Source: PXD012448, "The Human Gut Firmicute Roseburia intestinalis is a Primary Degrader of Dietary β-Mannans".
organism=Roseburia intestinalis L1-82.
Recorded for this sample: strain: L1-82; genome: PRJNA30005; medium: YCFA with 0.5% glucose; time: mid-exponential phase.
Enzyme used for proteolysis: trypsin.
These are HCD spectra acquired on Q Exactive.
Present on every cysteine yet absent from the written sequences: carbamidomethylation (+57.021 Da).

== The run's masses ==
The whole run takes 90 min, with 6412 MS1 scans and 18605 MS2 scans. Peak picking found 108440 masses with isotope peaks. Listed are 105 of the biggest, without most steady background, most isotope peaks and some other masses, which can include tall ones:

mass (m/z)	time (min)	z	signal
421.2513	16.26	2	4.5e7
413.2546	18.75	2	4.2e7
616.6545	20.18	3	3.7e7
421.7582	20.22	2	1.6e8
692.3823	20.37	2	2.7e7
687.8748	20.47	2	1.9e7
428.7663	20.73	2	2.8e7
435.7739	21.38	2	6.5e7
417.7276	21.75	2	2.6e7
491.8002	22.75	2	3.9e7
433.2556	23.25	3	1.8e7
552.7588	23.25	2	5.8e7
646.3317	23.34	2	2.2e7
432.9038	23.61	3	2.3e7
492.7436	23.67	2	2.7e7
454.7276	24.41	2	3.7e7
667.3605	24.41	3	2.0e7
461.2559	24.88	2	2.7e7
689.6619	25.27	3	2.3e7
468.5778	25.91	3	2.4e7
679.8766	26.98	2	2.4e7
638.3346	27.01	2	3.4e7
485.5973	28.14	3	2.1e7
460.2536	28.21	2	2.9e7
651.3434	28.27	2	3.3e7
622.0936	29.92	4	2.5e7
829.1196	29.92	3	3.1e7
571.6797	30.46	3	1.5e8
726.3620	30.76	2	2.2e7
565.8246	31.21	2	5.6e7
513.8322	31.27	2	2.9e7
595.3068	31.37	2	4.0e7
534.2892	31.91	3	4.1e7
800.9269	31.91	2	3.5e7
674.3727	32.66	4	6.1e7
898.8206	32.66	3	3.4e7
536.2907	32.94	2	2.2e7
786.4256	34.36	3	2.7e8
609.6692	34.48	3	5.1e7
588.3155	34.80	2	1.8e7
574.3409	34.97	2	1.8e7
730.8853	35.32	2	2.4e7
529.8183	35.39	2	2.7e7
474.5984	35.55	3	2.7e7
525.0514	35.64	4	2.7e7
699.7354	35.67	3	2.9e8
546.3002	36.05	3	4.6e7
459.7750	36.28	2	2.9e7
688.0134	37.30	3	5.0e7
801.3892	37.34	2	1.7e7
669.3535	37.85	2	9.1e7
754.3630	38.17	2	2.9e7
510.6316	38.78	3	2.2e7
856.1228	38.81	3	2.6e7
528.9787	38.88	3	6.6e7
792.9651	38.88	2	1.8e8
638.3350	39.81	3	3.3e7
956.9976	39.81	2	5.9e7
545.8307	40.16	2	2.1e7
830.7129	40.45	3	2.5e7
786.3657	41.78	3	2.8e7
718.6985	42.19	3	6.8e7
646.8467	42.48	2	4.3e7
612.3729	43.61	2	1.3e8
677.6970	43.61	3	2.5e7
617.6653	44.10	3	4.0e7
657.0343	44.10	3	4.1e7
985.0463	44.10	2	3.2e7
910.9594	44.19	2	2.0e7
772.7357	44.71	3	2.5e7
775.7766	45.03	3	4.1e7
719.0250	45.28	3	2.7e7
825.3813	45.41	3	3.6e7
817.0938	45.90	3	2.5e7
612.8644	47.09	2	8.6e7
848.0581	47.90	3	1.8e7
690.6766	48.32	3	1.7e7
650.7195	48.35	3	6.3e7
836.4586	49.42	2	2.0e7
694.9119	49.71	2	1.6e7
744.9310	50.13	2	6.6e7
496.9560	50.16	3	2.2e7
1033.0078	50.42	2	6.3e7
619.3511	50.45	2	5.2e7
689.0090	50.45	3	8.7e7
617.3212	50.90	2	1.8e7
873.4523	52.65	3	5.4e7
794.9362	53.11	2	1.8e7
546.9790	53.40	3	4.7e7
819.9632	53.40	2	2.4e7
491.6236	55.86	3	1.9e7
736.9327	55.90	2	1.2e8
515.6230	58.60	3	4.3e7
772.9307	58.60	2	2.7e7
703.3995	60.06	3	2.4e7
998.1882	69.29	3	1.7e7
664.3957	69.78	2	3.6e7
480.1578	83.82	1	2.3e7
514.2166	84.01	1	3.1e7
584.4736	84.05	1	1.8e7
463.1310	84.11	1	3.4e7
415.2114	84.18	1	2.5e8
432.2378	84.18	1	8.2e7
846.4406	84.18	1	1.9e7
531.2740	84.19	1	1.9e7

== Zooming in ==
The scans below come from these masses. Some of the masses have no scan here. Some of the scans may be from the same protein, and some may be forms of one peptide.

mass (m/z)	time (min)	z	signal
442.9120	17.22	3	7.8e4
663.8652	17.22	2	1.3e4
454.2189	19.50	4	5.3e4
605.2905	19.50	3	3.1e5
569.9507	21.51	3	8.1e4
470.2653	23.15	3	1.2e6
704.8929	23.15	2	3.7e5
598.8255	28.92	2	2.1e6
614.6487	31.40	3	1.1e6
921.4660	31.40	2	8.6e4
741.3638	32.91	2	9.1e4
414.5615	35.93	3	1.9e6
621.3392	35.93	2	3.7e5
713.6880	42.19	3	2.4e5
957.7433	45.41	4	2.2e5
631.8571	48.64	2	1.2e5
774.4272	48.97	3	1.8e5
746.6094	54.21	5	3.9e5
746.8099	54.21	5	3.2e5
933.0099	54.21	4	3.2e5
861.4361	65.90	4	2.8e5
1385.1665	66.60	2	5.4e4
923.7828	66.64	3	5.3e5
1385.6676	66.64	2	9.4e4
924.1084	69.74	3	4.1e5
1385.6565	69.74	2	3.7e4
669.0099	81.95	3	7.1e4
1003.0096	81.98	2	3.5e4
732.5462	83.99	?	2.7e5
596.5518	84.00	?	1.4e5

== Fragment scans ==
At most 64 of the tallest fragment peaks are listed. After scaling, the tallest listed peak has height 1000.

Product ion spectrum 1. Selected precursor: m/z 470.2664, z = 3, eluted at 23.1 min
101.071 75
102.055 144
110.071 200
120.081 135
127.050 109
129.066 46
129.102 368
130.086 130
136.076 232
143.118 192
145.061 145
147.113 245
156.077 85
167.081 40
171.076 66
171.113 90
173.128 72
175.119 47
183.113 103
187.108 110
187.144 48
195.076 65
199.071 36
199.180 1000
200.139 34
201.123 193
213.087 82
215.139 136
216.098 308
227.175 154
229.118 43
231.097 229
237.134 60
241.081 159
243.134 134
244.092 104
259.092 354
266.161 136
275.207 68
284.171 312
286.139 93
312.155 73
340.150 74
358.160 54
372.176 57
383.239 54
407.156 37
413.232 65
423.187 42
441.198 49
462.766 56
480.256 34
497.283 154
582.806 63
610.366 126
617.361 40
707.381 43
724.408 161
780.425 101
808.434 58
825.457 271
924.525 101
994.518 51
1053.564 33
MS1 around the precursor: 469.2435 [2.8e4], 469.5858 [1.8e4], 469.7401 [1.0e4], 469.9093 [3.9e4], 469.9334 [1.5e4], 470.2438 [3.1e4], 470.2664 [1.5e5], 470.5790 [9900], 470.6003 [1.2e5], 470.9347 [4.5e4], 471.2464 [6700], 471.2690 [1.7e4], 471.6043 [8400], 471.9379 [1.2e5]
Putative IDs:
1) LIEEVTNLNVHK | 0.99
Protein: Methylglyoxal synthase (mgsA_1, A0A173RG31)
Fragment ions:
mz,ion
102.055,immonium E
110.071,immonium H
129.102,y(1)-H2O
130.086,y(1)-NH3
147.113,y(1)
199.180,a(2)
227.175,b(2)
266.161,y(2)-H2O
284.171,y(2)
340.150,EEV-H2O internal
358.160,EEV internal
372.176,IEE internal
383.239,y(3)
413.232,y(7)²⁺
462.766,y(8)²⁺
480.256,y(4)-NH3
497.283,y(4)
582.806,y(10)-H2O²⁺
610.366,y(5)
707.381,y(6)-NH3
724.408,y(6)
808.434,y(7)-NH3
825.457,y(7)
924.525,y(8)
1053.564,y(9)

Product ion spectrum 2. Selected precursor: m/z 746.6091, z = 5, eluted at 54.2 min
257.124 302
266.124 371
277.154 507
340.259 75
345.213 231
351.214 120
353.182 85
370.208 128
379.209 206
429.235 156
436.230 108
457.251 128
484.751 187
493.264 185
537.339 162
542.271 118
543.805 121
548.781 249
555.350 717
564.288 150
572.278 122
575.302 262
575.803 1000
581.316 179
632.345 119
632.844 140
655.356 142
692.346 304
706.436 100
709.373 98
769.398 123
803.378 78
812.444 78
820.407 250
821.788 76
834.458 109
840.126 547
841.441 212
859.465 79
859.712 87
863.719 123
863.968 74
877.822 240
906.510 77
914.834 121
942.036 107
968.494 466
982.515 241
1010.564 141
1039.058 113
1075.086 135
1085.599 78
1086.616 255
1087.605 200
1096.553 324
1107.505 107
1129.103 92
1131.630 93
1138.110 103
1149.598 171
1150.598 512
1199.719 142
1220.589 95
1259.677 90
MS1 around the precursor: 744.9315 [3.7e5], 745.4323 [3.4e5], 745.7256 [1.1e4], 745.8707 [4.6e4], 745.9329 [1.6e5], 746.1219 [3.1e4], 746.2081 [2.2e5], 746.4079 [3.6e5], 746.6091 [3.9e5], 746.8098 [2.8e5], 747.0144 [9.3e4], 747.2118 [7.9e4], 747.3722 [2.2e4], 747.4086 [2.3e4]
Putative IDs:
1) YLAGHLGGAQQLGAQIEHNEIDLVIFLRDPLTPK via the M+2 peak | 0.90
Protein: Methylglyoxal synthase (mgsA_1, A0A173RG31)
Fragment ions:
mz,ion
257.124,QQ internal
266.124,AGH internal
277.154,b(2)
345.213,y(3)
370.208,QQL internal
379.209,LAGH internal
484.751,b(10)²⁺
537.339,y(5)-H2O
542.271,b(5)
548.781,b(11)²⁺
555.350,y(5)
655.356,b(6)
706.436,y(12)²⁺
769.398,b(8)
840.126,y(22)³⁺
877.822,y(23)³⁺
942.036,y(16)²⁺
968.494,b(10)
1010.564,y(17)²⁺
1075.086,y(18)²⁺
1096.553,b(11)
1131.630,y(19)²⁺
1199.719,y(10)
1259.677,y(22)²⁺

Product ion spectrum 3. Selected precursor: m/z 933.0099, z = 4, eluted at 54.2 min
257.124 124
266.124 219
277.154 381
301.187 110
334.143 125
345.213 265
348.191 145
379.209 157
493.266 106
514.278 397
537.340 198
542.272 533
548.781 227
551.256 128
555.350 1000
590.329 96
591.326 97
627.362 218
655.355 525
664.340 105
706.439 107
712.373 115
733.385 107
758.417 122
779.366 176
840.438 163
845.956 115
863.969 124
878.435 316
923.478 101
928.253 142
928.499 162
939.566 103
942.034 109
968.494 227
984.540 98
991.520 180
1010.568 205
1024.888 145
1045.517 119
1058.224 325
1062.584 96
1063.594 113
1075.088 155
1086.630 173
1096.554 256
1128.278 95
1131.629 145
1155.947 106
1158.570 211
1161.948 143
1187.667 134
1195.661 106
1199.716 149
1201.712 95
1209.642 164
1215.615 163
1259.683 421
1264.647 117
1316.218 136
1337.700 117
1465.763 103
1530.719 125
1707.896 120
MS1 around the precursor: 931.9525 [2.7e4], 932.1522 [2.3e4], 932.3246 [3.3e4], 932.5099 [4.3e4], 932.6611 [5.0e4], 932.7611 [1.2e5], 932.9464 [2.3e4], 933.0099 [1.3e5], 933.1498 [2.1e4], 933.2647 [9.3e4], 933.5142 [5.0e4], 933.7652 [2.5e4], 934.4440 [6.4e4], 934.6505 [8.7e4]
Putative IDs:
1) YLAGHLGGAQQLGAQIEHNEIDLVIFLRDPLTPK via the M+2 peak | 0.99
Protein: Methylglyoxal synthase (mgsA_1, A0A173RG31)
Fragment ions:
mz,ion
257.124,QQ internal
266.124,AGH internal
277.154,b(2)
345.213,y(3)
348.191,b(3)
379.209,LAGH internal
514.278,a(5)
537.340,y(5)-H2O
542.272,b(5)
548.781,b(11)²⁺
555.350,y(5)
627.362,a(6)
655.355,b(6)
706.439,y(12)²⁺
712.373,b(7)
733.385,b(15)²⁺
840.438,b(9)
928.253,prec-NH3⁴⁺
928.499,prec-NH3⁴⁺ isotope
939.566,y(8)
942.034,y(16)²⁺
968.494,b(10)
1010.568,y(17)²⁺
1024.888,y(28)³⁺
1058.224,b(29)³⁺
1062.584,y(29)³⁺
1075.088,y(18)²⁺
1086.630,y(9)
1096.554,b(11)
1128.278,b(31)³⁺
1131.629,y(19)²⁺
1158.570,b(22)²⁺
1161.948,b(32)³⁺
1195.661,y(20)²⁺
1199.716,y(10)
1209.642,b(12)
1259.683,y(22)²⁺
1264.647,b(24)²⁺
1316.218,y(23)²⁺
1337.700,b(14)
1465.763,b(15)
1707.896,b(17)

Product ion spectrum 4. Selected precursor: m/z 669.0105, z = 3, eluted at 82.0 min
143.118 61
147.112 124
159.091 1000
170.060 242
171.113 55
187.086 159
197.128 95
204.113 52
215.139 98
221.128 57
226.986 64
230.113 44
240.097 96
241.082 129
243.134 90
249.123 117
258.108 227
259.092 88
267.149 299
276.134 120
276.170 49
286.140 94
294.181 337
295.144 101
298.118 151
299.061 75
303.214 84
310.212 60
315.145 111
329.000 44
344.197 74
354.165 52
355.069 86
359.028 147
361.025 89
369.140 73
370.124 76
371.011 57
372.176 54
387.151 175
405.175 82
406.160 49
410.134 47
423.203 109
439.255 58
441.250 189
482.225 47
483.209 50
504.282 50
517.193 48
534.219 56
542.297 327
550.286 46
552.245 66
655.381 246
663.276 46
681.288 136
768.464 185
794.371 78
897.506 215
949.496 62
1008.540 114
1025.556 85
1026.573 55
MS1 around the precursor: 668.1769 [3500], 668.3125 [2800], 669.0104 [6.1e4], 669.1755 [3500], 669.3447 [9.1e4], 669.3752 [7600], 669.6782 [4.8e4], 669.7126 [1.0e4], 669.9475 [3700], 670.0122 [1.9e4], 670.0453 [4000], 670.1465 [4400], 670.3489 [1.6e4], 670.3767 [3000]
Putative IDs:
1) FFQEEIWQEIITFFK | 0.99
Protein: Dipeptidyl aminopeptidase 4 (dap4, C7GD58)
Fragment ions:
mz,ion
147.112,y(1)
159.091,immonium W
197.128,IT-H2O internal
215.139,IT internal
221.128,y(3)²⁺
230.113,QE-CO internal
240.097,QE-H2O internal
241.082,EE-H2O internal
243.134,EI internal
249.123,TF internal
258.108,QE internal
259.092,EE internal
267.149,a(2)
276.134,FQ internal
276.170,y(2)-H2O
294.181,y(2)
295.144,b(2)
315.145,WQ internal
354.165,EEI-H2O internal
369.140,QEE-H2O internal
372.176,EEI internal
387.151,QEE internal
405.175,FQE internal
423.203,b(3)
441.250,y(3)
504.282,y(8)-H2O²⁺
534.219,FQEE internal
542.297,y(4)
552.245,b(4)
655.381,y(5)
663.276,b(5)-H2O
681.288,b(5)
768.464,y(6)
794.371,b(6)
897.506,y(7)
1008.540,y(8)-NH3

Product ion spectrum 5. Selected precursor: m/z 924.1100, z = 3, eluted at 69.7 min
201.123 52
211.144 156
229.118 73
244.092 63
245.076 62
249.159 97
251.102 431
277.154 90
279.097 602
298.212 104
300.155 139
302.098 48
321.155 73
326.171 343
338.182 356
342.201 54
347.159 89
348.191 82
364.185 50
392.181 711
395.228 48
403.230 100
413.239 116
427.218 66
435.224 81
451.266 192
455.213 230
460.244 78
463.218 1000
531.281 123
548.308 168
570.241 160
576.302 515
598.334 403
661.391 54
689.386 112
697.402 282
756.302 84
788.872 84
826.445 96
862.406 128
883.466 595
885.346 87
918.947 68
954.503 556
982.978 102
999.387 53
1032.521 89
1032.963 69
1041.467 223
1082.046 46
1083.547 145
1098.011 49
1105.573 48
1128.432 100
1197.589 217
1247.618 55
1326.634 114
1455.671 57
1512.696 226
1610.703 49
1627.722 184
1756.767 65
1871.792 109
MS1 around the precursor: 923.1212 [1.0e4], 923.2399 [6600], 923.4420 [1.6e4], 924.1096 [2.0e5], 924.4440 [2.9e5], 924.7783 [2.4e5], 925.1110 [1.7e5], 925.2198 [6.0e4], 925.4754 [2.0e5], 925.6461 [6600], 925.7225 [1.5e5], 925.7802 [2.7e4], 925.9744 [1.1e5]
Putative IDs:
1) DYIALLPLDEN(deam)GEENEAGEVFIYR | 0.98
Protein: Uncharacterized protein (ROSINTL182_07413, C7GBX8)
Fragment ions:
mz,ion
201.123,LD-CO internal
211.144,LP internal
229.118,LD internal
244.092,EN internal
245.076,DE internal
249.159,YI-CO internal
251.102,a(2)
277.154,YI internal
279.097,b(2)
298.212,IAL internal
302.098,EN(deam)G internal
321.155,y(2)-NH3
326.171,PLD internal
338.182,y(2)
348.191,YIA internal
364.185,a(3)
392.181,b(3)
435.224,a(4)
451.266,y(3)
455.213,PLDE internal
463.218,b(4)
548.308,a(5)
570.241,PLDEN(deam) internal
576.302,b(5)
598.334,y(4)
661.391,a(6)
689.386,b(6)
697.402,y(5)
826.445,y(6)
883.466,y(7)
954.503,y(8)
1032.963,y(18)-NH3²⁺
1041.467,y(18)²⁺
1083.547,y(9)
1098.011,y(19)²⁺
1197.589,y(10)
1326.634,y(11)
1455.671,y(12)
1512.696,y(13)
1610.703,y(14)-NH3
1627.722,y(14)
1756.767,y(15)
1871.792,y(16)

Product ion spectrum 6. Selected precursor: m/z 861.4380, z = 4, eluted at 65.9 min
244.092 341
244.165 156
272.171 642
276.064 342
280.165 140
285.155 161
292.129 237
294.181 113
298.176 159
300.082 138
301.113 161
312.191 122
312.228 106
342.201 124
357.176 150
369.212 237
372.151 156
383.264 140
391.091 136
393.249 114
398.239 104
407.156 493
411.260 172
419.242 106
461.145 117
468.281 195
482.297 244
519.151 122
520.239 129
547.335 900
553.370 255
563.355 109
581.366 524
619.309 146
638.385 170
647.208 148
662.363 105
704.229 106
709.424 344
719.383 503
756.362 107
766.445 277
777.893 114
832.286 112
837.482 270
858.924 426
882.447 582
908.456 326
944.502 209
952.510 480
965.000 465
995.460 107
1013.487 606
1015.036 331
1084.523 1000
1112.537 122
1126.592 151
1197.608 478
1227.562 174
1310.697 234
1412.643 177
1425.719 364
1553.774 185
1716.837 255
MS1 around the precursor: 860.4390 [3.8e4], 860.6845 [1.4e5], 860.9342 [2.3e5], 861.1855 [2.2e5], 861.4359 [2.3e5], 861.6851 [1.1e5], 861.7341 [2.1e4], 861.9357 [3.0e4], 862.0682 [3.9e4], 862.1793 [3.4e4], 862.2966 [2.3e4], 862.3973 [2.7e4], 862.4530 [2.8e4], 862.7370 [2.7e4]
Putative IDs: no reliable match

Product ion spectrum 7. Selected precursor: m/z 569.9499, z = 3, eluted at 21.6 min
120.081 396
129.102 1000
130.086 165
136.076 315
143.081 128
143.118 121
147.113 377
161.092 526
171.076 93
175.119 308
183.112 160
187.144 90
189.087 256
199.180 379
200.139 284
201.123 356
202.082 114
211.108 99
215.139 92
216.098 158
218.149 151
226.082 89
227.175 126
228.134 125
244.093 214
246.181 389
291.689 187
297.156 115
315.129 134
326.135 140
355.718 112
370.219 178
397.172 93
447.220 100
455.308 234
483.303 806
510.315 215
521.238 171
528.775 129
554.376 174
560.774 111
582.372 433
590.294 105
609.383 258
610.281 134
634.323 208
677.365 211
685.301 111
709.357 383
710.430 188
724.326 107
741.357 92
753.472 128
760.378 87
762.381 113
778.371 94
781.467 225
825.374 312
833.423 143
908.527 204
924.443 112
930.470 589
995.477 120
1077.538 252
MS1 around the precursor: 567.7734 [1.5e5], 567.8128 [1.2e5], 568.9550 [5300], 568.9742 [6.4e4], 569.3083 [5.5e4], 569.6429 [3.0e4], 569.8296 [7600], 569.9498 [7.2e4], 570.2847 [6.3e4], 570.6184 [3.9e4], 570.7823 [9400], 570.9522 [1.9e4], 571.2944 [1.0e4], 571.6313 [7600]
Putative IDs:
1) TSNEAKFPAQLCDVK | 0.99
Protein: Dipeptidyl aminopeptidase 4 (dap4, C7GD58)
Fragment ions:
mz,ion
120.081,immonium F
129.102,y(1)-H2O
130.086,y(1)-NH3
147.113,y(1)
161.092,a(2)
171.076,b(2)-H2O
189.087,b(2)
246.181,y(2)
297.156,PAQ internal
315.129,NEA internal
521.238,y(4)
634.323,y(5)
685.301,PAQLCD internal
760.378,y(13)²⁺
762.381,y(6)
778.371,b(7)
833.423,y(7)
930.470,y(8)
1077.538,y(9)
Likely also present: RAAAIVQAVTNYNDAK (3+), giving y(2) 218.149, b(4) 370.219, y(4) 447.220, b(5) 483.303, b(6) 582.372, y(5) 610.281, b(7) 710.430, y(6) 724.326, b(8) 781.467, y(7) 825.374, y(8) 924.443, y(9) 995.477

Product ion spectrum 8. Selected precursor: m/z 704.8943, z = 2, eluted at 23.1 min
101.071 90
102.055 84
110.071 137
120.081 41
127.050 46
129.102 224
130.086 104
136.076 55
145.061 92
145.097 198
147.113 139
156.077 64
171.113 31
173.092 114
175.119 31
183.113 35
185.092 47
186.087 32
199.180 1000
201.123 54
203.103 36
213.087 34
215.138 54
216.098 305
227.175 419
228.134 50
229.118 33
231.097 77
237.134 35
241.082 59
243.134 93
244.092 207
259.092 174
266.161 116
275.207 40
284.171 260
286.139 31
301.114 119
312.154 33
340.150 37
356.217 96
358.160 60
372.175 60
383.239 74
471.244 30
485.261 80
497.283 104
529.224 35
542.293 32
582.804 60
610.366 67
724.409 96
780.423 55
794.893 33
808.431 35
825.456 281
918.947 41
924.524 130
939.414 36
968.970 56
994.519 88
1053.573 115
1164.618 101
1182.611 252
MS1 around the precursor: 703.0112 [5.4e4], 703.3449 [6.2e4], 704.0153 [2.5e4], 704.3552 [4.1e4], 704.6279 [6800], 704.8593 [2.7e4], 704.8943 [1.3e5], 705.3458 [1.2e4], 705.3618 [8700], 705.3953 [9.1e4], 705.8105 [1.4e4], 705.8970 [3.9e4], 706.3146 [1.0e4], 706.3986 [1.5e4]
The same neutral mass as scan 1, in a different charge state and at about the same time. Shared peaks include that scan's y(2), y(3), y(4), y(5), y(6), y(7), y(8) and y(9).
Putative IDs:
1) LIEEVTNLNVHK | 0.99
Protein: Methylglyoxal synthase (mgsA_1, A0A173RG31)
Fragment ions:
mz,ion
102.055,immonium E
110.071,immonium H
129.102,y(1)-H2O
130.086,y(1)-NH3
147.113,y(1)
183.113,VT-H2O internal
199.180,a(2)
201.123,VT internal
215.138,IE-CO internal
216.098,TN internal
227.175,b(2)
228.134,NL internal
229.118,EV internal
231.097,EE-CO internal
237.134,VH internal
241.082,EE-H2O internal
243.134,IE internal
259.092,EE internal
266.161,y(2)-H2O
284.171,y(2)
340.150,EEV-H2O internal
356.217,b(3)
358.160,EEV internal
372.175,IEE internal
383.239,y(3)
471.244,IEEV internal
485.261,b(4)
497.283,y(4)
582.804,y(10)-H2O²⁺
610.366,y(5)
724.409,y(6)
808.431,y(7)-NH3
825.456,y(7)
924.524,y(8)
1053.573,y(9)
1182.611,y(10)

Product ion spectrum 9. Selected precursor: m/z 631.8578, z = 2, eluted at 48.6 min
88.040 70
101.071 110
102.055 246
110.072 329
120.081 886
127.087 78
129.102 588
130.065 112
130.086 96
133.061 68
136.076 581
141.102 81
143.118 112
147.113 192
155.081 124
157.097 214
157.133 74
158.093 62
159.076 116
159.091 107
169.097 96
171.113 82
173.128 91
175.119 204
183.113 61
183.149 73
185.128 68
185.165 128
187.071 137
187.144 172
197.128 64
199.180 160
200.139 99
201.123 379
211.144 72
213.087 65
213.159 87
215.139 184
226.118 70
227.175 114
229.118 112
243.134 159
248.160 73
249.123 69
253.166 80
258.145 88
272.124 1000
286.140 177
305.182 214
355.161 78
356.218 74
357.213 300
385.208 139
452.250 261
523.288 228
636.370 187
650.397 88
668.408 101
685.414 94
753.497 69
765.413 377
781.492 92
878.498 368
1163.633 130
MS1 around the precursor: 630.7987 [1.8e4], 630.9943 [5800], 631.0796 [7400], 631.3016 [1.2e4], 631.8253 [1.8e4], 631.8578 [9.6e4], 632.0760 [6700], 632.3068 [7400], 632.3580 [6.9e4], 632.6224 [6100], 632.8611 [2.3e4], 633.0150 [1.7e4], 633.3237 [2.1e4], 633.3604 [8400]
Putative IDs:
1) VGDIIEIAFGTK | 0.99
Protein: RQC P-site tRNA stabilizing factor (rqcP, C7G8F5)
Fragment ions:
mz,ion
88.040,immonium D
102.055,immonium E
120.081,immonium F
129.102,a(2)
130.086,y(1)-NH3
147.113,y(1)
157.097,b(2)
157.133,IA-CO internal
159.076,GT internal
185.128,IA internal
199.180,II-CO internal
201.123,DI-CO internal
215.139,IE-CO internal
227.175,II internal
229.118,DI internal
243.134,IE internal
248.160,y(2)
272.124,b(3)
286.140,GDI internal
305.182,y(3)
356.218,IIE internal
357.213,a(4)
385.208,b(4)
452.250,y(4)
523.288,y(5)
636.370,y(6)
765.413,y(7)
878.498,y(8)
1163.633,y(11)

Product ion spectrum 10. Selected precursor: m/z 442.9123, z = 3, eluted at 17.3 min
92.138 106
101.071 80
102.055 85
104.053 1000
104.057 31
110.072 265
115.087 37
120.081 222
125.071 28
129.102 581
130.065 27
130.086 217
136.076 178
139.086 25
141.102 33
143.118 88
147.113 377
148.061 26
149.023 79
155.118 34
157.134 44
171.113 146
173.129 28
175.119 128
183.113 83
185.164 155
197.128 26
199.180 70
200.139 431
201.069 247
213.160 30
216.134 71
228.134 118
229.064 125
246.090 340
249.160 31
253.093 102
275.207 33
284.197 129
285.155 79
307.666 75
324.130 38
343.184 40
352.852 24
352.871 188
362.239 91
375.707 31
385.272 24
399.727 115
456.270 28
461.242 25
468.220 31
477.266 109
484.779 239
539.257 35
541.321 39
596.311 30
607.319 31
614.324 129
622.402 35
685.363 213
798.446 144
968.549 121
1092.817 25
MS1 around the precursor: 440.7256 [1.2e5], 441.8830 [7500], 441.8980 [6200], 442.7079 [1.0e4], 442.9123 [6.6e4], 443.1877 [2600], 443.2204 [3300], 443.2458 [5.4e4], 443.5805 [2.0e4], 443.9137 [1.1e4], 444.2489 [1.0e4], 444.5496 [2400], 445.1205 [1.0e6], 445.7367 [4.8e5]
Putative IDs:
1) MNIGLIAHDSKK | 0.99
Protein: Methylglyoxal synthase (mgsA_1, A0A173RG31)
Fragment ions:
mz,ion
104.053,immonium M
110.072,immonium H
129.102,y(1)-H2O
130.086,y(1)-NH3
143.118,IG-CO internal
147.113,y(1)
171.113,IG internal
200.139,NI-CO internal
216.134,SK internal
228.134,NI internal
229.064,b(2)-NH3
246.090,b(2)
253.093,HD internal
275.207,y(2)
284.197,IGL internal
285.155,NIG internal
307.666,y(5)²⁺
324.130,AHD internal
343.184,y(6)²⁺
362.239,y(3)
399.727,y(7)²⁺
456.270,y(8)²⁺
468.220,HDSK internal
477.266,y(4)
484.779,y(9)²⁺
541.321,y(10)²⁺
596.311,y(5)-H2O
614.324,y(5)
685.363,y(6)
798.446,y(7)
968.549,y(9)

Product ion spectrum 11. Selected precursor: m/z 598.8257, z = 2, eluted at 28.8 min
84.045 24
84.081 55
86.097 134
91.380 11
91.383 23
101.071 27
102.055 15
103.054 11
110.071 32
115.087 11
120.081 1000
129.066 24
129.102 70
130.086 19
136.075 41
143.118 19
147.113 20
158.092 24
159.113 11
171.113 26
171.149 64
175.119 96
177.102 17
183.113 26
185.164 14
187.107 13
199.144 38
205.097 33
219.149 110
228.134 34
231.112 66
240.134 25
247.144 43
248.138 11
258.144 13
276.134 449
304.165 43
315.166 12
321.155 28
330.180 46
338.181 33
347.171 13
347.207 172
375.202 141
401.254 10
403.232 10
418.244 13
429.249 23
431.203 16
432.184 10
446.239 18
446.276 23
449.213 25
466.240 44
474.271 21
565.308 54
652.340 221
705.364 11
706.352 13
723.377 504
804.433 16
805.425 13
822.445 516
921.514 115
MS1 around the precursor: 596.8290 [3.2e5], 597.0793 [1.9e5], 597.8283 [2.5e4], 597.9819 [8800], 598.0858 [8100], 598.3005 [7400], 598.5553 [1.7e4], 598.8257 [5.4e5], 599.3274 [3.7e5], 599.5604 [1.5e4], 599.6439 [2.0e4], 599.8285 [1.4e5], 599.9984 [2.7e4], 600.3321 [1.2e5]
Putative IDs:
1) AGFVVASVQYR | 0.99
Protein: Dipeptidyl aminopeptidase 4 (dap4, C7GD58)
Fragment ions:
mz,ion
84.045,immonium Q-NH3
101.071,a(2)
120.081,immonium F
129.066,b(2)
136.075,immonium Y
143.118,VA-CO internal
158.092,y(1)-NH3
159.113,SV-CO internal
171.113,VA internal
171.149,VV-CO internal
175.119,y(1)
177.102,GF-CO internal
187.107,SV internal
199.144,VV internal
205.097,GF internal
219.149,FV-CO internal
228.134,VQ internal
240.134,VAS-H2O internal
247.144,FV internal
248.138,a(3)
258.144,VAS internal
276.134,b(3)
304.165,GFV internal
315.166,SVQ internal
321.155,y(2)-NH3
338.181,y(2)
347.207,a(4)
375.202,b(4)
403.232,GFVV internal
446.276,a(5)
449.213,y(3)-NH3
466.240,y(3)
474.271,b(5)
565.308,y(4)
652.340,y(5)
705.364,y(6)-H2O
706.352,y(6)-NH3
723.377,y(6)
804.433,y(7)-H2O
805.425,y(7)-NH3
822.445,y(7)
921.514,y(8)

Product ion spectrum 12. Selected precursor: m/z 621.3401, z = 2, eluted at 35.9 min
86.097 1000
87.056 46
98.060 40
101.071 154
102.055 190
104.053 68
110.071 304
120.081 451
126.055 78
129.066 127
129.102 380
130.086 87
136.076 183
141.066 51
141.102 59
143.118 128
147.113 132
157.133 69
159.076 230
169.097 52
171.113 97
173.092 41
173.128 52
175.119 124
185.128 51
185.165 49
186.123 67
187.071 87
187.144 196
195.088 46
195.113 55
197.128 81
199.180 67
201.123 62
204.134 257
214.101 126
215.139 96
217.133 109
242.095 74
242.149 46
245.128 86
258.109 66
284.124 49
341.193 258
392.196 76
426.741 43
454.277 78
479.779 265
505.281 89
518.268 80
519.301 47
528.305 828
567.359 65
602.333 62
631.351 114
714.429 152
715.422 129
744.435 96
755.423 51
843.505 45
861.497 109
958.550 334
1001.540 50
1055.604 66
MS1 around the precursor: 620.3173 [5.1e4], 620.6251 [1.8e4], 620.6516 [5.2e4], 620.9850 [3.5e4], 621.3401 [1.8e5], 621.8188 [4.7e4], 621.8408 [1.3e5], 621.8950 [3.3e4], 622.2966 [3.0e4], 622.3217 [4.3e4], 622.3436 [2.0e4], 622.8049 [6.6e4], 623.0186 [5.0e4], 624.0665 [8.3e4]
Putative IDs:
1) DAPPFFIIHGK | 0.99
Protein: Dipeptidyl aminopeptidase 4 (dap4, C7GD58)
Fragment ions:
mz,ion
86.097,immonium L/I
110.071,immonium H
120.081,immonium F
129.102,y(1)-H2O
130.086,y(1)-NH3
141.102,AP-CO internal
147.113,y(1)
159.076,a(2)
169.097,AP internal
186.123,y(2)-H2O
187.071,b(2)
195.088,HG internal
195.113,PP internal
204.134,y(2)
217.133,PF-CO internal
245.128,PF internal
284.124,b(3)
341.193,y(3)
392.196,PFF internal
454.277,y(4)
479.779,y(8)²⁺
505.281,PFFI internal
528.305,y(9)²⁺
567.359,y(5)
602.333,PPFFI internal
714.429,y(6)
755.423,PFFIIH internal
861.497,y(7)
958.550,y(8)
1055.604,y(9)
Likely also present: AVAEMNEGDVVLLQNTR (3+), giving b(2) 171.113, y(1) 175.119, b(3) 242.149, y(4) 518.268, y(5) 631.351, y(6) 744.435, y(7) 843.505

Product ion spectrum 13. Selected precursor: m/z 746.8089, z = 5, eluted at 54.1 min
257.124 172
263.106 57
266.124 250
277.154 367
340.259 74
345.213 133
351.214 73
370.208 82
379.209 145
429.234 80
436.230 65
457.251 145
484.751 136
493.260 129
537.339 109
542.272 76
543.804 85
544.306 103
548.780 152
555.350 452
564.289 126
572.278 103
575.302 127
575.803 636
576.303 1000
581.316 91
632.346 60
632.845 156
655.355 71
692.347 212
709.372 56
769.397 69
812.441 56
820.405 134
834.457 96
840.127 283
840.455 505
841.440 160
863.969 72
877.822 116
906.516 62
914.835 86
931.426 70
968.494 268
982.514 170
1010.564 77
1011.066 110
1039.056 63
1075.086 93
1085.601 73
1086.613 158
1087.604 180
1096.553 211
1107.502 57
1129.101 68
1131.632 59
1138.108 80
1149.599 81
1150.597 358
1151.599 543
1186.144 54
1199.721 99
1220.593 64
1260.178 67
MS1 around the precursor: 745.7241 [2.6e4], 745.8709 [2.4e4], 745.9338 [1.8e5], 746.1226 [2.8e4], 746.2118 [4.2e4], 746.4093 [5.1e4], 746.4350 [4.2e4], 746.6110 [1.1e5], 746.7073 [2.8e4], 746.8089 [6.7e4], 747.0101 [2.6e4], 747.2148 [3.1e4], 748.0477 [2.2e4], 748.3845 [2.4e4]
Putative IDs:
1) YLAGHLGGAQQLGAQIEHNEIDLVIFLRDPLTPK via the M+3 peak | 0.70
2) YLAGHLGGAQQLGAQ(deam)IEHNEIDLVIFLRDPLTPK via the M+2 peak | 0.15
Protein: Methylglyoxal synthase (mgsA_1, A0A173RG31)
Fragment ions, assuming the first:
mz,ion
257.124,GAQ internal
266.124,AGH internal
277.154,b(2)
345.213,y(3)
370.208,QQL internal
379.209,LAGH internal
484.751,b(10)²⁺
537.339,y(5)-H2O
542.272,b(5)
548.780,b(11)²⁺
555.350,y(5)
655.355,b(6)
769.397,b(8)
840.127,y(22)³⁺
840.455,y(22)³⁺ isotope
877.822,y(23)³⁺
968.494,b(10)
1010.564,y(17)²⁺
1011.066,y(17)²⁺ isotope
1075.086,y(18)²⁺
1096.553,b(11)
1131.632,y(19)²⁺
1199.721,y(10)

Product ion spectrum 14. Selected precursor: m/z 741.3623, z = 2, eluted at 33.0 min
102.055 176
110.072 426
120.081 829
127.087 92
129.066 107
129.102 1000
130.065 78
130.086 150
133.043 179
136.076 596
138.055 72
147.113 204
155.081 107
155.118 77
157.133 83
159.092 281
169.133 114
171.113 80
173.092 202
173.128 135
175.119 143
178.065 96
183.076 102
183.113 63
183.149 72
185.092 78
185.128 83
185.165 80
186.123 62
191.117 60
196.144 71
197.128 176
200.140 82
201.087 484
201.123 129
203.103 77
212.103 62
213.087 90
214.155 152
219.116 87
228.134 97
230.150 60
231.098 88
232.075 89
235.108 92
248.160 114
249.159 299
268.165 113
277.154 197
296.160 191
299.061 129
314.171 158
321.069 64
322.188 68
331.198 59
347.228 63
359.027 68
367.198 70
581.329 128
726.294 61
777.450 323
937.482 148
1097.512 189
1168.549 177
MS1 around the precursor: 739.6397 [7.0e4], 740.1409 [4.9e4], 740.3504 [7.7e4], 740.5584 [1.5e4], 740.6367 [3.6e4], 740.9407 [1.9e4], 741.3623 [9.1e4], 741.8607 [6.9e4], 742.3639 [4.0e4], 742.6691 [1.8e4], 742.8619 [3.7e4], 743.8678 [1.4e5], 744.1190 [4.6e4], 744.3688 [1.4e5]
Putative IDs:
1) EALACCPVSFVTK | 0.99
Protein: Dipeptidyl aminopeptidase 4 (dap4, C7GD58)
Fragment ions:
mz,ion
102.055,a(1)
120.081,immonium F
129.102,y(1)-H2O
130.086,y(1)-NH3
133.043,immonium C(cam)
147.113,y(1)
173.092,a(2)
183.076,b(2)-H2O
201.087,b(2)
230.150,y(2)-H2O
248.160,y(2)
296.160,b(3)-H2O
314.171,b(3)
347.228,y(3)
367.198,b(4)-H2O
581.329,y(5)
777.450,y(7)
937.482,y(8)
1097.512,y(9)
1168.549,y(10)

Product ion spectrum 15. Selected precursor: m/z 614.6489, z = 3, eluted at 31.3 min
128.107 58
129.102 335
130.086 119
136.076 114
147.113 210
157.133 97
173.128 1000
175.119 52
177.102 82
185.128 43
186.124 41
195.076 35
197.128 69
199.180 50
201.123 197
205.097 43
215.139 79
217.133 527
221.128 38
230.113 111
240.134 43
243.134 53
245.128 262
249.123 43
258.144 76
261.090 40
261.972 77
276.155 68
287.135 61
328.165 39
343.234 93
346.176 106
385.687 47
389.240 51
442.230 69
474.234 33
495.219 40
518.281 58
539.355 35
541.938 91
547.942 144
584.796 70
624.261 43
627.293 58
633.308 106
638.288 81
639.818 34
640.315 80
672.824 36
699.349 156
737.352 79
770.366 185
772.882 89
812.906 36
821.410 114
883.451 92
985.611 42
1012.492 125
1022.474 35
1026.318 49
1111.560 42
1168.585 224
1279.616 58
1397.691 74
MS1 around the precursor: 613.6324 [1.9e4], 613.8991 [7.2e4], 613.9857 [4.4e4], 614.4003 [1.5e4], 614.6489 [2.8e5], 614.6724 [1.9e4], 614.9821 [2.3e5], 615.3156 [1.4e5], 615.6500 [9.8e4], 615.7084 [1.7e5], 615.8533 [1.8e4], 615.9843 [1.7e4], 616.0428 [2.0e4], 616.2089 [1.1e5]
Putative IDs:
1) TVPFTQGVELHDELEK | 0.99
Protein: Dipeptidyl aminopeptidase 4 (dap4, C7GD58)
Fragment ions:
mz,ion
129.102,y(1)-H2O
130.086,y(1)-NH3
147.113,y(1)
173.128,a(2)
197.128,VP internal
201.123,b(2)
215.139,EL-CO internal
217.133,PF-CO internal
221.128,FT-CO internal
230.113,TQ internal
243.134,EL internal
245.128,PF internal
249.123,FT internal
258.144,y(2)-H2O
276.155,y(2)
287.135,TQG internal
328.165,PFT-H2O internal
346.176,PFT internal
385.687,y(6)²⁺
389.240,y(3)
442.230,y(7)²⁺
474.234,PFTQ internal
495.219,ELHD internal
518.281,y(4)
547.942,y(14)³⁺
584.796,y(10)²⁺
633.308,y(5)
639.818,y(11)-H2O²⁺
640.315,y(11)-NH3²⁺
699.349,y(12)²⁺
770.366,y(6)
772.882,y(13)²⁺
821.410,y(14)²⁺
883.451,y(7)
1012.492,y(8)
1111.560,y(9)
1168.585,y(10)
1279.616,y(11)-NH3
1397.691,y(12)

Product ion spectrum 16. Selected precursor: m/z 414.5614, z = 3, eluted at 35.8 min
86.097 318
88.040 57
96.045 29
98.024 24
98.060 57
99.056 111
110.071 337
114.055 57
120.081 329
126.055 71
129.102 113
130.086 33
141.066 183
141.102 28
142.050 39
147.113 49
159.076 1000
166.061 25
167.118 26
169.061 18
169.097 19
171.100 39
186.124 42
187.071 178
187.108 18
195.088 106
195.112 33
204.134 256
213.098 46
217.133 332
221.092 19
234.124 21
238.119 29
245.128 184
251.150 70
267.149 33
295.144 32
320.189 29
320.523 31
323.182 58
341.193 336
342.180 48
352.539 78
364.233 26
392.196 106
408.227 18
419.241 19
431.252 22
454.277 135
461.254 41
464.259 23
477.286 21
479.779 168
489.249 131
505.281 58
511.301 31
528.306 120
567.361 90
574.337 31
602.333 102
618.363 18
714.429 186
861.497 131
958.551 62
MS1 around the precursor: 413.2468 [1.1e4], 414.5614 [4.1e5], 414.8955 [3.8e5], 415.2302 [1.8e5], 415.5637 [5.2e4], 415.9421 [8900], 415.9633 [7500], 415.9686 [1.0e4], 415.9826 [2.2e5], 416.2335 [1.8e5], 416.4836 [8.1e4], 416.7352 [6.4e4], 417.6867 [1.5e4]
The same neutral mass as scan 12, in a different charge state and at about the same time. Shared peaks include that scan's y(3), y(4), y(5), y(6), y(7), y(8), y(8)²⁺ and y(9)²⁺.
Putative IDs:
1) DAPPFFIIHGK | 0.99
Protein: Dipeptidyl aminopeptidase 4 (dap4, C7GD58)
Fragment ions:
mz,ion
86.097,immonium L/I
88.040,a(1)
110.071,immonium H
120.081,immonium F
129.102,y(1)-H2O
130.086,y(1)-NH3
141.102,AP-CO internal
147.113,y(1)
159.076,a(2)
167.118,PP-CO internal
169.061,b(2)-H2O
169.097,AP internal
171.100,y(3)²⁺
186.124,y(2)-H2O
187.071,b(2)
187.108,y(2)-NH3
195.088,HG internal
195.112,PP internal
204.134,y(2)
217.133,PF-CO internal
245.128,PF internal
251.150,IH internal
267.149,FF-CO internal
295.144,FF internal
320.189,y(8)³⁺
320.523,y(8)³⁺ isotope
323.182,y(3)-H2O
341.193,y(3)
342.180,PPF internal
352.539,y(9)³⁺
364.233,IIH internal
392.196,PFF internal
408.227,FFI internal
431.252,y(7)²⁺
454.277,y(4)
479.779,y(8)²⁺
489.249,PPFF internal
505.281,PFFI internal
511.301,FIIH internal
528.306,y(9)²⁺
567.361,y(5)
602.333,PPFFI internal
618.363,PFFII internal
714.429,y(6)
861.497,y(7)
958.551,y(8)

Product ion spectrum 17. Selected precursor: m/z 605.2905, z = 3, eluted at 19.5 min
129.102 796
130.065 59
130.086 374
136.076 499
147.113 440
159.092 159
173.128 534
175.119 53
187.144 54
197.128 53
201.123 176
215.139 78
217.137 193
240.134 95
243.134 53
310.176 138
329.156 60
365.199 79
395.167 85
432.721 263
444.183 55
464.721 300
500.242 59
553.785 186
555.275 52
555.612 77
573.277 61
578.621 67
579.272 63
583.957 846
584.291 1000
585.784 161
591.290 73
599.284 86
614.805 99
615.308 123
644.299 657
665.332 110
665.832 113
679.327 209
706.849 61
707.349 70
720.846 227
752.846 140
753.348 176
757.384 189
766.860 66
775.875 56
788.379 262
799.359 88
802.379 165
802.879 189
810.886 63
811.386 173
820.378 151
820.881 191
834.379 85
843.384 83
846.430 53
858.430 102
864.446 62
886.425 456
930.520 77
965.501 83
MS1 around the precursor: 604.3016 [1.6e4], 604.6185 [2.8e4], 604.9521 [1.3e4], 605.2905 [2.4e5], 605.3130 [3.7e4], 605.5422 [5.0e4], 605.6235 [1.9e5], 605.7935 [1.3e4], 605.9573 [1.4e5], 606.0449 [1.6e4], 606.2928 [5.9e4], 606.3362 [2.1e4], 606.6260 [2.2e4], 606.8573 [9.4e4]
Putative IDs:
1) SLDRGDLEWREM(ox)YK | 0.99
Protein: Methylglyoxal synthase (mgsA_1, A0A173RG31)
Fragment ions:
mz,ion
129.102,y(1)-H2O
130.086,y(1)-NH3
136.076,immonium Y
147.113,y(1)
159.092,immonium W
173.128,a(2)
201.123,b(2)
310.176,y(2)
329.156,DRG internal
432.721,y(6)-CH4SO²⁺
444.183,DRGD internal
464.721,y(6)²⁺
500.242,y(11)³⁺
553.785,y(8)-CH4SO²⁺
583.957,prec-CH4SO³⁺
584.291,prec-CH4SO³⁺ isotope
585.784,y(8)²⁺
599.284,prec-H2O³⁺
614.805,b(10)²⁺
615.308,b(10)²⁺ isotope
644.299,b(6)
679.327,b(11)²⁺
752.846,b(12)²⁺
753.348,b(12)²⁺ isotope
757.384,b(7)
834.379,b(13)²⁺
858.430,a(8)
886.425,b(8)

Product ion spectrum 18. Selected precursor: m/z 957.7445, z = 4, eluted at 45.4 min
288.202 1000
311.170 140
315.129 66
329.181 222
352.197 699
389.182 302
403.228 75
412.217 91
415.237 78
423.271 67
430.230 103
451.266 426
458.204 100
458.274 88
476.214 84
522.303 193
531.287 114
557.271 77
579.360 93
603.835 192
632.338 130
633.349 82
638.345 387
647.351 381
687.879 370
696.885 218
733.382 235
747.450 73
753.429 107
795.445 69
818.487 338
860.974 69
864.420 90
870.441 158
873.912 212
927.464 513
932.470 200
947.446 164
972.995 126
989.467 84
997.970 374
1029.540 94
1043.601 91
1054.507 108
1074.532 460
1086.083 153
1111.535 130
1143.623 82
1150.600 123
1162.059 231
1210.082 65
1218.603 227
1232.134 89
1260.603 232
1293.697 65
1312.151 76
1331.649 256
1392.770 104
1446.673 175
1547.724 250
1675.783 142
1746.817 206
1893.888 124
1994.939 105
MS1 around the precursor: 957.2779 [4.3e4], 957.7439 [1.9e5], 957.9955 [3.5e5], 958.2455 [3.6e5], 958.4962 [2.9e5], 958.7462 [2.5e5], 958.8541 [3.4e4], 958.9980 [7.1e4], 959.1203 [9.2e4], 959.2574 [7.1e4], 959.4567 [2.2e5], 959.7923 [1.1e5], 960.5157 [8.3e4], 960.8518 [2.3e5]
Putative IDs:
1) TIHVKPAAPQYSVITNITFAQTDAWFGHTTQDLR | 0.99
Protein: Dipeptidyl aminopeptidase 4 (dap4, C7GD58)
Fragment ions:
mz,ion
288.202,y(2)
311.170,ITN-H2O internal
329.181,ITN internal
352.197,b(3)
389.182,PQY internal
403.228,y(3)
423.271,a(4)
430.230,TNIT internal
451.266,b(4)
458.274,b(9)²⁺
476.214,PQYS internal
522.303,b(10)²⁺
531.287,y(4)
579.360,b(5)
603.835,b(11)²⁺
632.338,y(5)
638.345,b(12)-H2O²⁺
647.351,b(12)²⁺
687.879,b(13)-H2O²⁺
696.885,b(13)²⁺
733.382,y(6)
747.450,b(7)
753.429,b(14)²⁺
818.487,b(8)
860.974,b(16)²⁺
870.441,y(7)
873.912,y(15)²⁺
927.464,y(8)
947.446,y(16)²⁺
997.970,y(17)²⁺
1043.601,b(10)
1054.507,y(18)²⁺
1074.532,y(9)
1111.535,y(19)²⁺
1162.059,y(20)²⁺
1210.082,y(21)-NH3²⁺
1218.603,y(21)²⁺
1260.603,y(10)
1293.697,b(12)
1331.649,y(11)
1392.770,b(13)
1446.673,y(12)
1547.724,y(13)
1675.783,y(14)
1746.817,y(15)
1893.888,y(16)
1994.939,y(17)

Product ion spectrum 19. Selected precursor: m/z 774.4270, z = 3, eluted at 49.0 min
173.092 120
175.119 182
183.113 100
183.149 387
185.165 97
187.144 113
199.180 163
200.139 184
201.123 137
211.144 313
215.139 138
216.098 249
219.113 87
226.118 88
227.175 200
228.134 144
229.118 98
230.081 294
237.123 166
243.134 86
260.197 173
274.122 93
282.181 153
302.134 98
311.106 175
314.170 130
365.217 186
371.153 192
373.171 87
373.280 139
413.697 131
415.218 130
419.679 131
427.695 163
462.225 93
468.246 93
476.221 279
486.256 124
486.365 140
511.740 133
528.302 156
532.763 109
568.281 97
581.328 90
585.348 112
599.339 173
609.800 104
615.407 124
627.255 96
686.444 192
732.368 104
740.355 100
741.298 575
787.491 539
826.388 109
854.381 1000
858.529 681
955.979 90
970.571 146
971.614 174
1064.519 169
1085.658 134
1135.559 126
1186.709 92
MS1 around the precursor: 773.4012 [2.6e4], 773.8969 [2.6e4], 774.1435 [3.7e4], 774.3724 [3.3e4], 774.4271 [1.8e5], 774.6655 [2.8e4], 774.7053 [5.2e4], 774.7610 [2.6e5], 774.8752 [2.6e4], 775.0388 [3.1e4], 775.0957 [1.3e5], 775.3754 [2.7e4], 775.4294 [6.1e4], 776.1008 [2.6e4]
Putative IDs:
1) ICDTHNIPLATNLATAELLIK | 0.99
Protein: Methylglyoxal synthase (mgsA_1, A0A173RG31)
Fragment ions:
mz,ion
173.092,AT internal
183.149,IP-CO internal
187.144,y(3)²⁺
199.180,LL-CO internal
200.139,NI-CO internal
211.144,IP internal
215.139,EL-CO internal
216.098,TN internal
227.175,LL internal
228.134,NI internal
243.134,EL internal
260.197,y(2)
274.122,b(2)
282.181,PLA internal
302.134,TAE internal
314.170,AEL internal
371.153,b(6)²⁺
373.171,ATAE internal
373.280,y(3)
415.218,TAEL internal
427.695,b(7)²⁺
476.221,b(8)²⁺
486.365,y(4)
532.763,b(9)²⁺
568.281,b(10)²⁺
609.800,b(11)-H2O²⁺
615.407,y(5)
627.255,b(5)
686.444,y(6)
732.368,b(13)²⁺
741.298,b(6)
787.491,y(7)
826.388,a(7)
854.381,b(7)
858.529,y(8)
971.614,y(9)
1064.519,b(9)
1085.658,y(10)
1135.559,b(10)
1186.709,y(11)

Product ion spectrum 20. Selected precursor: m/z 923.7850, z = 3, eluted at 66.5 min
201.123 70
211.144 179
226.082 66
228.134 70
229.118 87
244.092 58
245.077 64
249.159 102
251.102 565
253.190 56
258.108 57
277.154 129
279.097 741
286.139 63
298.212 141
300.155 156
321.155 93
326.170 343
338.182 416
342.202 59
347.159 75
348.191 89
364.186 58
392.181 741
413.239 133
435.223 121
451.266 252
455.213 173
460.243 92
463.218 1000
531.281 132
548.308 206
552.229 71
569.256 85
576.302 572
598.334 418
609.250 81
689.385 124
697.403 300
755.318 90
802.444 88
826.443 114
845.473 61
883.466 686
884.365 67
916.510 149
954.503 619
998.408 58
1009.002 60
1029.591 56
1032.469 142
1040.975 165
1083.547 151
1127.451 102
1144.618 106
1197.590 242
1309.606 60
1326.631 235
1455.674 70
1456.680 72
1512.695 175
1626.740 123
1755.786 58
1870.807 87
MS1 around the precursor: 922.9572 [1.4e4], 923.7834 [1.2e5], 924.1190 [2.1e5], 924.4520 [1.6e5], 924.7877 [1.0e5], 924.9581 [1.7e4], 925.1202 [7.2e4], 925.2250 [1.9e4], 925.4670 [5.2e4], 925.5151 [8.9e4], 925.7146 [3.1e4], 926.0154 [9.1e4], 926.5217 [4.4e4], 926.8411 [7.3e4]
Relative to scan 5, this peptide measures about 0.97 Da lighter. Recurring here: that scan's y(6), y(7), y(8), y(9), y(10), y(11), y(12) and y(13). Shifted by that mass, divided by the ion's charge: scan 5's y(14) to 1626.740, y(15) to 1755.786, y(16) to 1870.807, y(18)²⁺ to 1040.975.
Putative IDs:
1) DYIALLPLDENGEENEAGEVFIYR | 0.99
Protein: Uncharacterized protein (ROSINTL182_07413, C7GBX8)
Fragment ions:
mz,ion
201.123,LD-CO internal
211.144,LP internal
226.082,EN-H2O internal
229.118,LD internal
244.092,EN internal
245.077,DE internal
249.159,YI-CO internal
251.102,a(2)
258.108,EAG internal
277.154,YI internal
279.097,b(2)
286.139,GEV internal
298.212,IAL internal
321.155,y(2)-NH3
326.170,PLD internal
338.182,y(2)
348.191,YIA internal
364.186,a(3)
392.181,b(3)
435.223,a(4)
451.266,y(3)
455.213,PLDE internal
463.218,b(4)
548.308,a(5)
569.256,PLDEN internal
576.302,b(5)
598.334,y(4)
689.385,b(6)
697.403,y(5)
826.443,y(6)
883.466,y(7)
954.503,y(8)
1032.469,y(18)-NH3²⁺
1040.975,y(18)²⁺
1083.547,y(9)
1197.590,y(10)
1309.606,y(11)-NH3
1326.631,y(11)
1455.674,y(12)
1456.680,y(12) isotope
1512.695,y(13)
1626.740,y(14)
1755.786,y(15)
1870.807,y(16)

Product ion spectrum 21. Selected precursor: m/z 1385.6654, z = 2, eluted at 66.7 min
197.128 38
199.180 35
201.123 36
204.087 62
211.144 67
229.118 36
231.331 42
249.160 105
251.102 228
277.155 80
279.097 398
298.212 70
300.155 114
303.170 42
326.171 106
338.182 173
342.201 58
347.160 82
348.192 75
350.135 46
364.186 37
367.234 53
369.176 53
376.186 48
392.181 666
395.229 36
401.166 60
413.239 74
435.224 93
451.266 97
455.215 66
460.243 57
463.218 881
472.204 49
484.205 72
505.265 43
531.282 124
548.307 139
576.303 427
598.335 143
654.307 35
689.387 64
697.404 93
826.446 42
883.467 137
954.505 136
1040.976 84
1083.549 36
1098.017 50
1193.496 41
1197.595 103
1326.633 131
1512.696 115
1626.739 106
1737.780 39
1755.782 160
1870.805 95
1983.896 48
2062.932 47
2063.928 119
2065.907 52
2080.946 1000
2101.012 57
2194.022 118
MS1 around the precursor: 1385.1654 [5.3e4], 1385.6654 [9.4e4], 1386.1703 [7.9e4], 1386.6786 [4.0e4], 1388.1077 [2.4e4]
Putative IDs:
1) DYIALLPLDENGEENEAGEVFIYR via the M+1 peak | 0.99
Protein: Uncharacterized protein (ROSINTL182_07413, C7GBX8)
Fragment ions:
mz,ion
201.123,LD-CO internal
211.144,LP internal
229.118,LD internal
249.160,YI-CO internal
251.102,a(2)
277.155,YI internal
279.097,b(2)
298.212,IAL internal
326.171,PLD internal
338.182,y(2)
348.192,YIA internal
364.186,a(3)
376.186,EVF internal
392.181,b(3)
435.224,a(4)
451.266,y(3)
455.215,PLDE internal
463.218,b(4)
472.204,LDEN internal
548.307,a(5)
576.303,b(5)
598.335,y(4)
689.387,b(6)
697.404,y(5)
826.446,y(6)
883.467,y(7)
954.505,y(8)
1040.976,y(18)²⁺
1083.549,y(9)
1197.595,y(10)
1326.633,y(11)
1512.696,y(13)
1626.739,y(14)
1737.780,y(15)-H2O
1755.782,y(15)
1870.805,y(16)
1983.896,y(17)
2062.932,y(18)-H2O
2063.928,y(18)-NH3
2080.946,y(18)
2194.022,y(19)

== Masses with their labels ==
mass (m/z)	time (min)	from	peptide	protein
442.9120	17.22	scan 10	MNIGLIAHDSKK	Methylglyoxal synthase (A0A173RG31)
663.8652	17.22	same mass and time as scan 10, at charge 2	MNIGLIAHDSKK	Methylglyoxal synthase (A0A173RG31)
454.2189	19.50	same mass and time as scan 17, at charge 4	SLDRGDLEWREM(ox)YK	Methylglyoxal synthase (A0A173RG31)
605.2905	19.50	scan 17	SLDRGDLEWREM(ox)YK	Methylglyoxal synthase (A0A173RG31)
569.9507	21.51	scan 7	TSNEAKFPAQLCDVK	dap4
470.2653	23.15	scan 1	LIEEVTNLNVHK	Methylglyoxal synthase (A0A173RG31)
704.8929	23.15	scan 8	LIEEVTNLNVHK	Methylglyoxal synthase (A0A173RG31)
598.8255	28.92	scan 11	AGFVVASVQYR	dap4
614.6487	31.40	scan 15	TVPFTQGVELHDELEK	dap4
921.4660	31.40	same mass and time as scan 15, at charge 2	TVPFTQGVELHDELEK	dap4
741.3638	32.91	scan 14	EALACCPVSFVTK	dap4
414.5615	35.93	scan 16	DAPPFFIIHGK	dap4
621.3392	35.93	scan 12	DAPPFFIIHGK	dap4
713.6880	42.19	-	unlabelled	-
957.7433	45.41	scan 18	TIHVKPAAPQYSVITNITFAQTDAWFGHTTQDLR	dap4
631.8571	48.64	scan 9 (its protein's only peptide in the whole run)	VGDIIEIAFGTK	rqcP (rests on one peptide)
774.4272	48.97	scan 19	ICDTHNIPLATNLATAELLIK	Methylglyoxal synthase (A0A173RG31)
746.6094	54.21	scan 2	YLAGHLGGAQQLGAQIEHNEIDLVIFLRDPLTPK via the M+2 peak	Methylglyoxal synthase (A0A173RG31)
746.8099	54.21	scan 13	YLAGHLGGAQQLGAQIEHNEIDLVIFLRDPLTPK via the M+3 peak (uncertain)	Methylglyoxal synthase (A0A173RG31)
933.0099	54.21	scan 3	YLAGHLGGAQQLGAQIEHNEIDLVIFLRDPLTPK via the M+2 peak	Methylglyoxal synthase (A0A173RG31)
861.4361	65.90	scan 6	unlabelled	-
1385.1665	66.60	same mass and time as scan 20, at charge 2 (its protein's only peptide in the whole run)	DYIALLPLDENGEENEAGEVFIYR	Uncharacterized protein (C7GBX8) (rests on one peptide)
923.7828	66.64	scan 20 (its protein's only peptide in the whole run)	DYIALLPLDENGEENEAGEVFIYR	Uncharacterized protein (C7GBX8) (rests on one peptide)
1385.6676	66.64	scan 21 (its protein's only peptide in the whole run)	DYIALLPLDENGEENEAGEVFIYR via the M+1 peak	Uncharacterized protein (C7GBX8) (rests on one peptide)
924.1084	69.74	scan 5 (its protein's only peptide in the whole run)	DYIALLPLDEN(deam)GEENEAGEVFIYR	Uncharacterized protein (C7GBX8) (rests on one peptide)
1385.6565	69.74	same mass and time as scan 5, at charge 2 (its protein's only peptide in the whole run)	DYIALLPLDEN(deam)GEENEAGEVFIYR	Uncharacterized protein (C7GBX8) (rests on one peptide)
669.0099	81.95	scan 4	FFQEEIWQEIITFFK	dap4
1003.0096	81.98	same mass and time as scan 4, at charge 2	FFQEEIWQEIITFFK	dap4
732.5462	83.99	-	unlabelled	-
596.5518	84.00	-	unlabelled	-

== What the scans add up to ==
- Scans 1, 2, 3, 8, 10, 13, 17 and 19: 5 peptides of Methylglyoxal synthase (mgsA_1, A0A173RG31). These scans cover residues 1-12, 40-85 and 97-131 of its 131 residues.
- Scans 4, 7, 11, 12, 14, 15, 16 and 18: 7 peptides of Dipeptidyl aminopeptidase 4 (dap4, C7GD58). These scans cover residues 4-37, 79-104, 201-224, 228-243 and 263-277 of its 280 residues.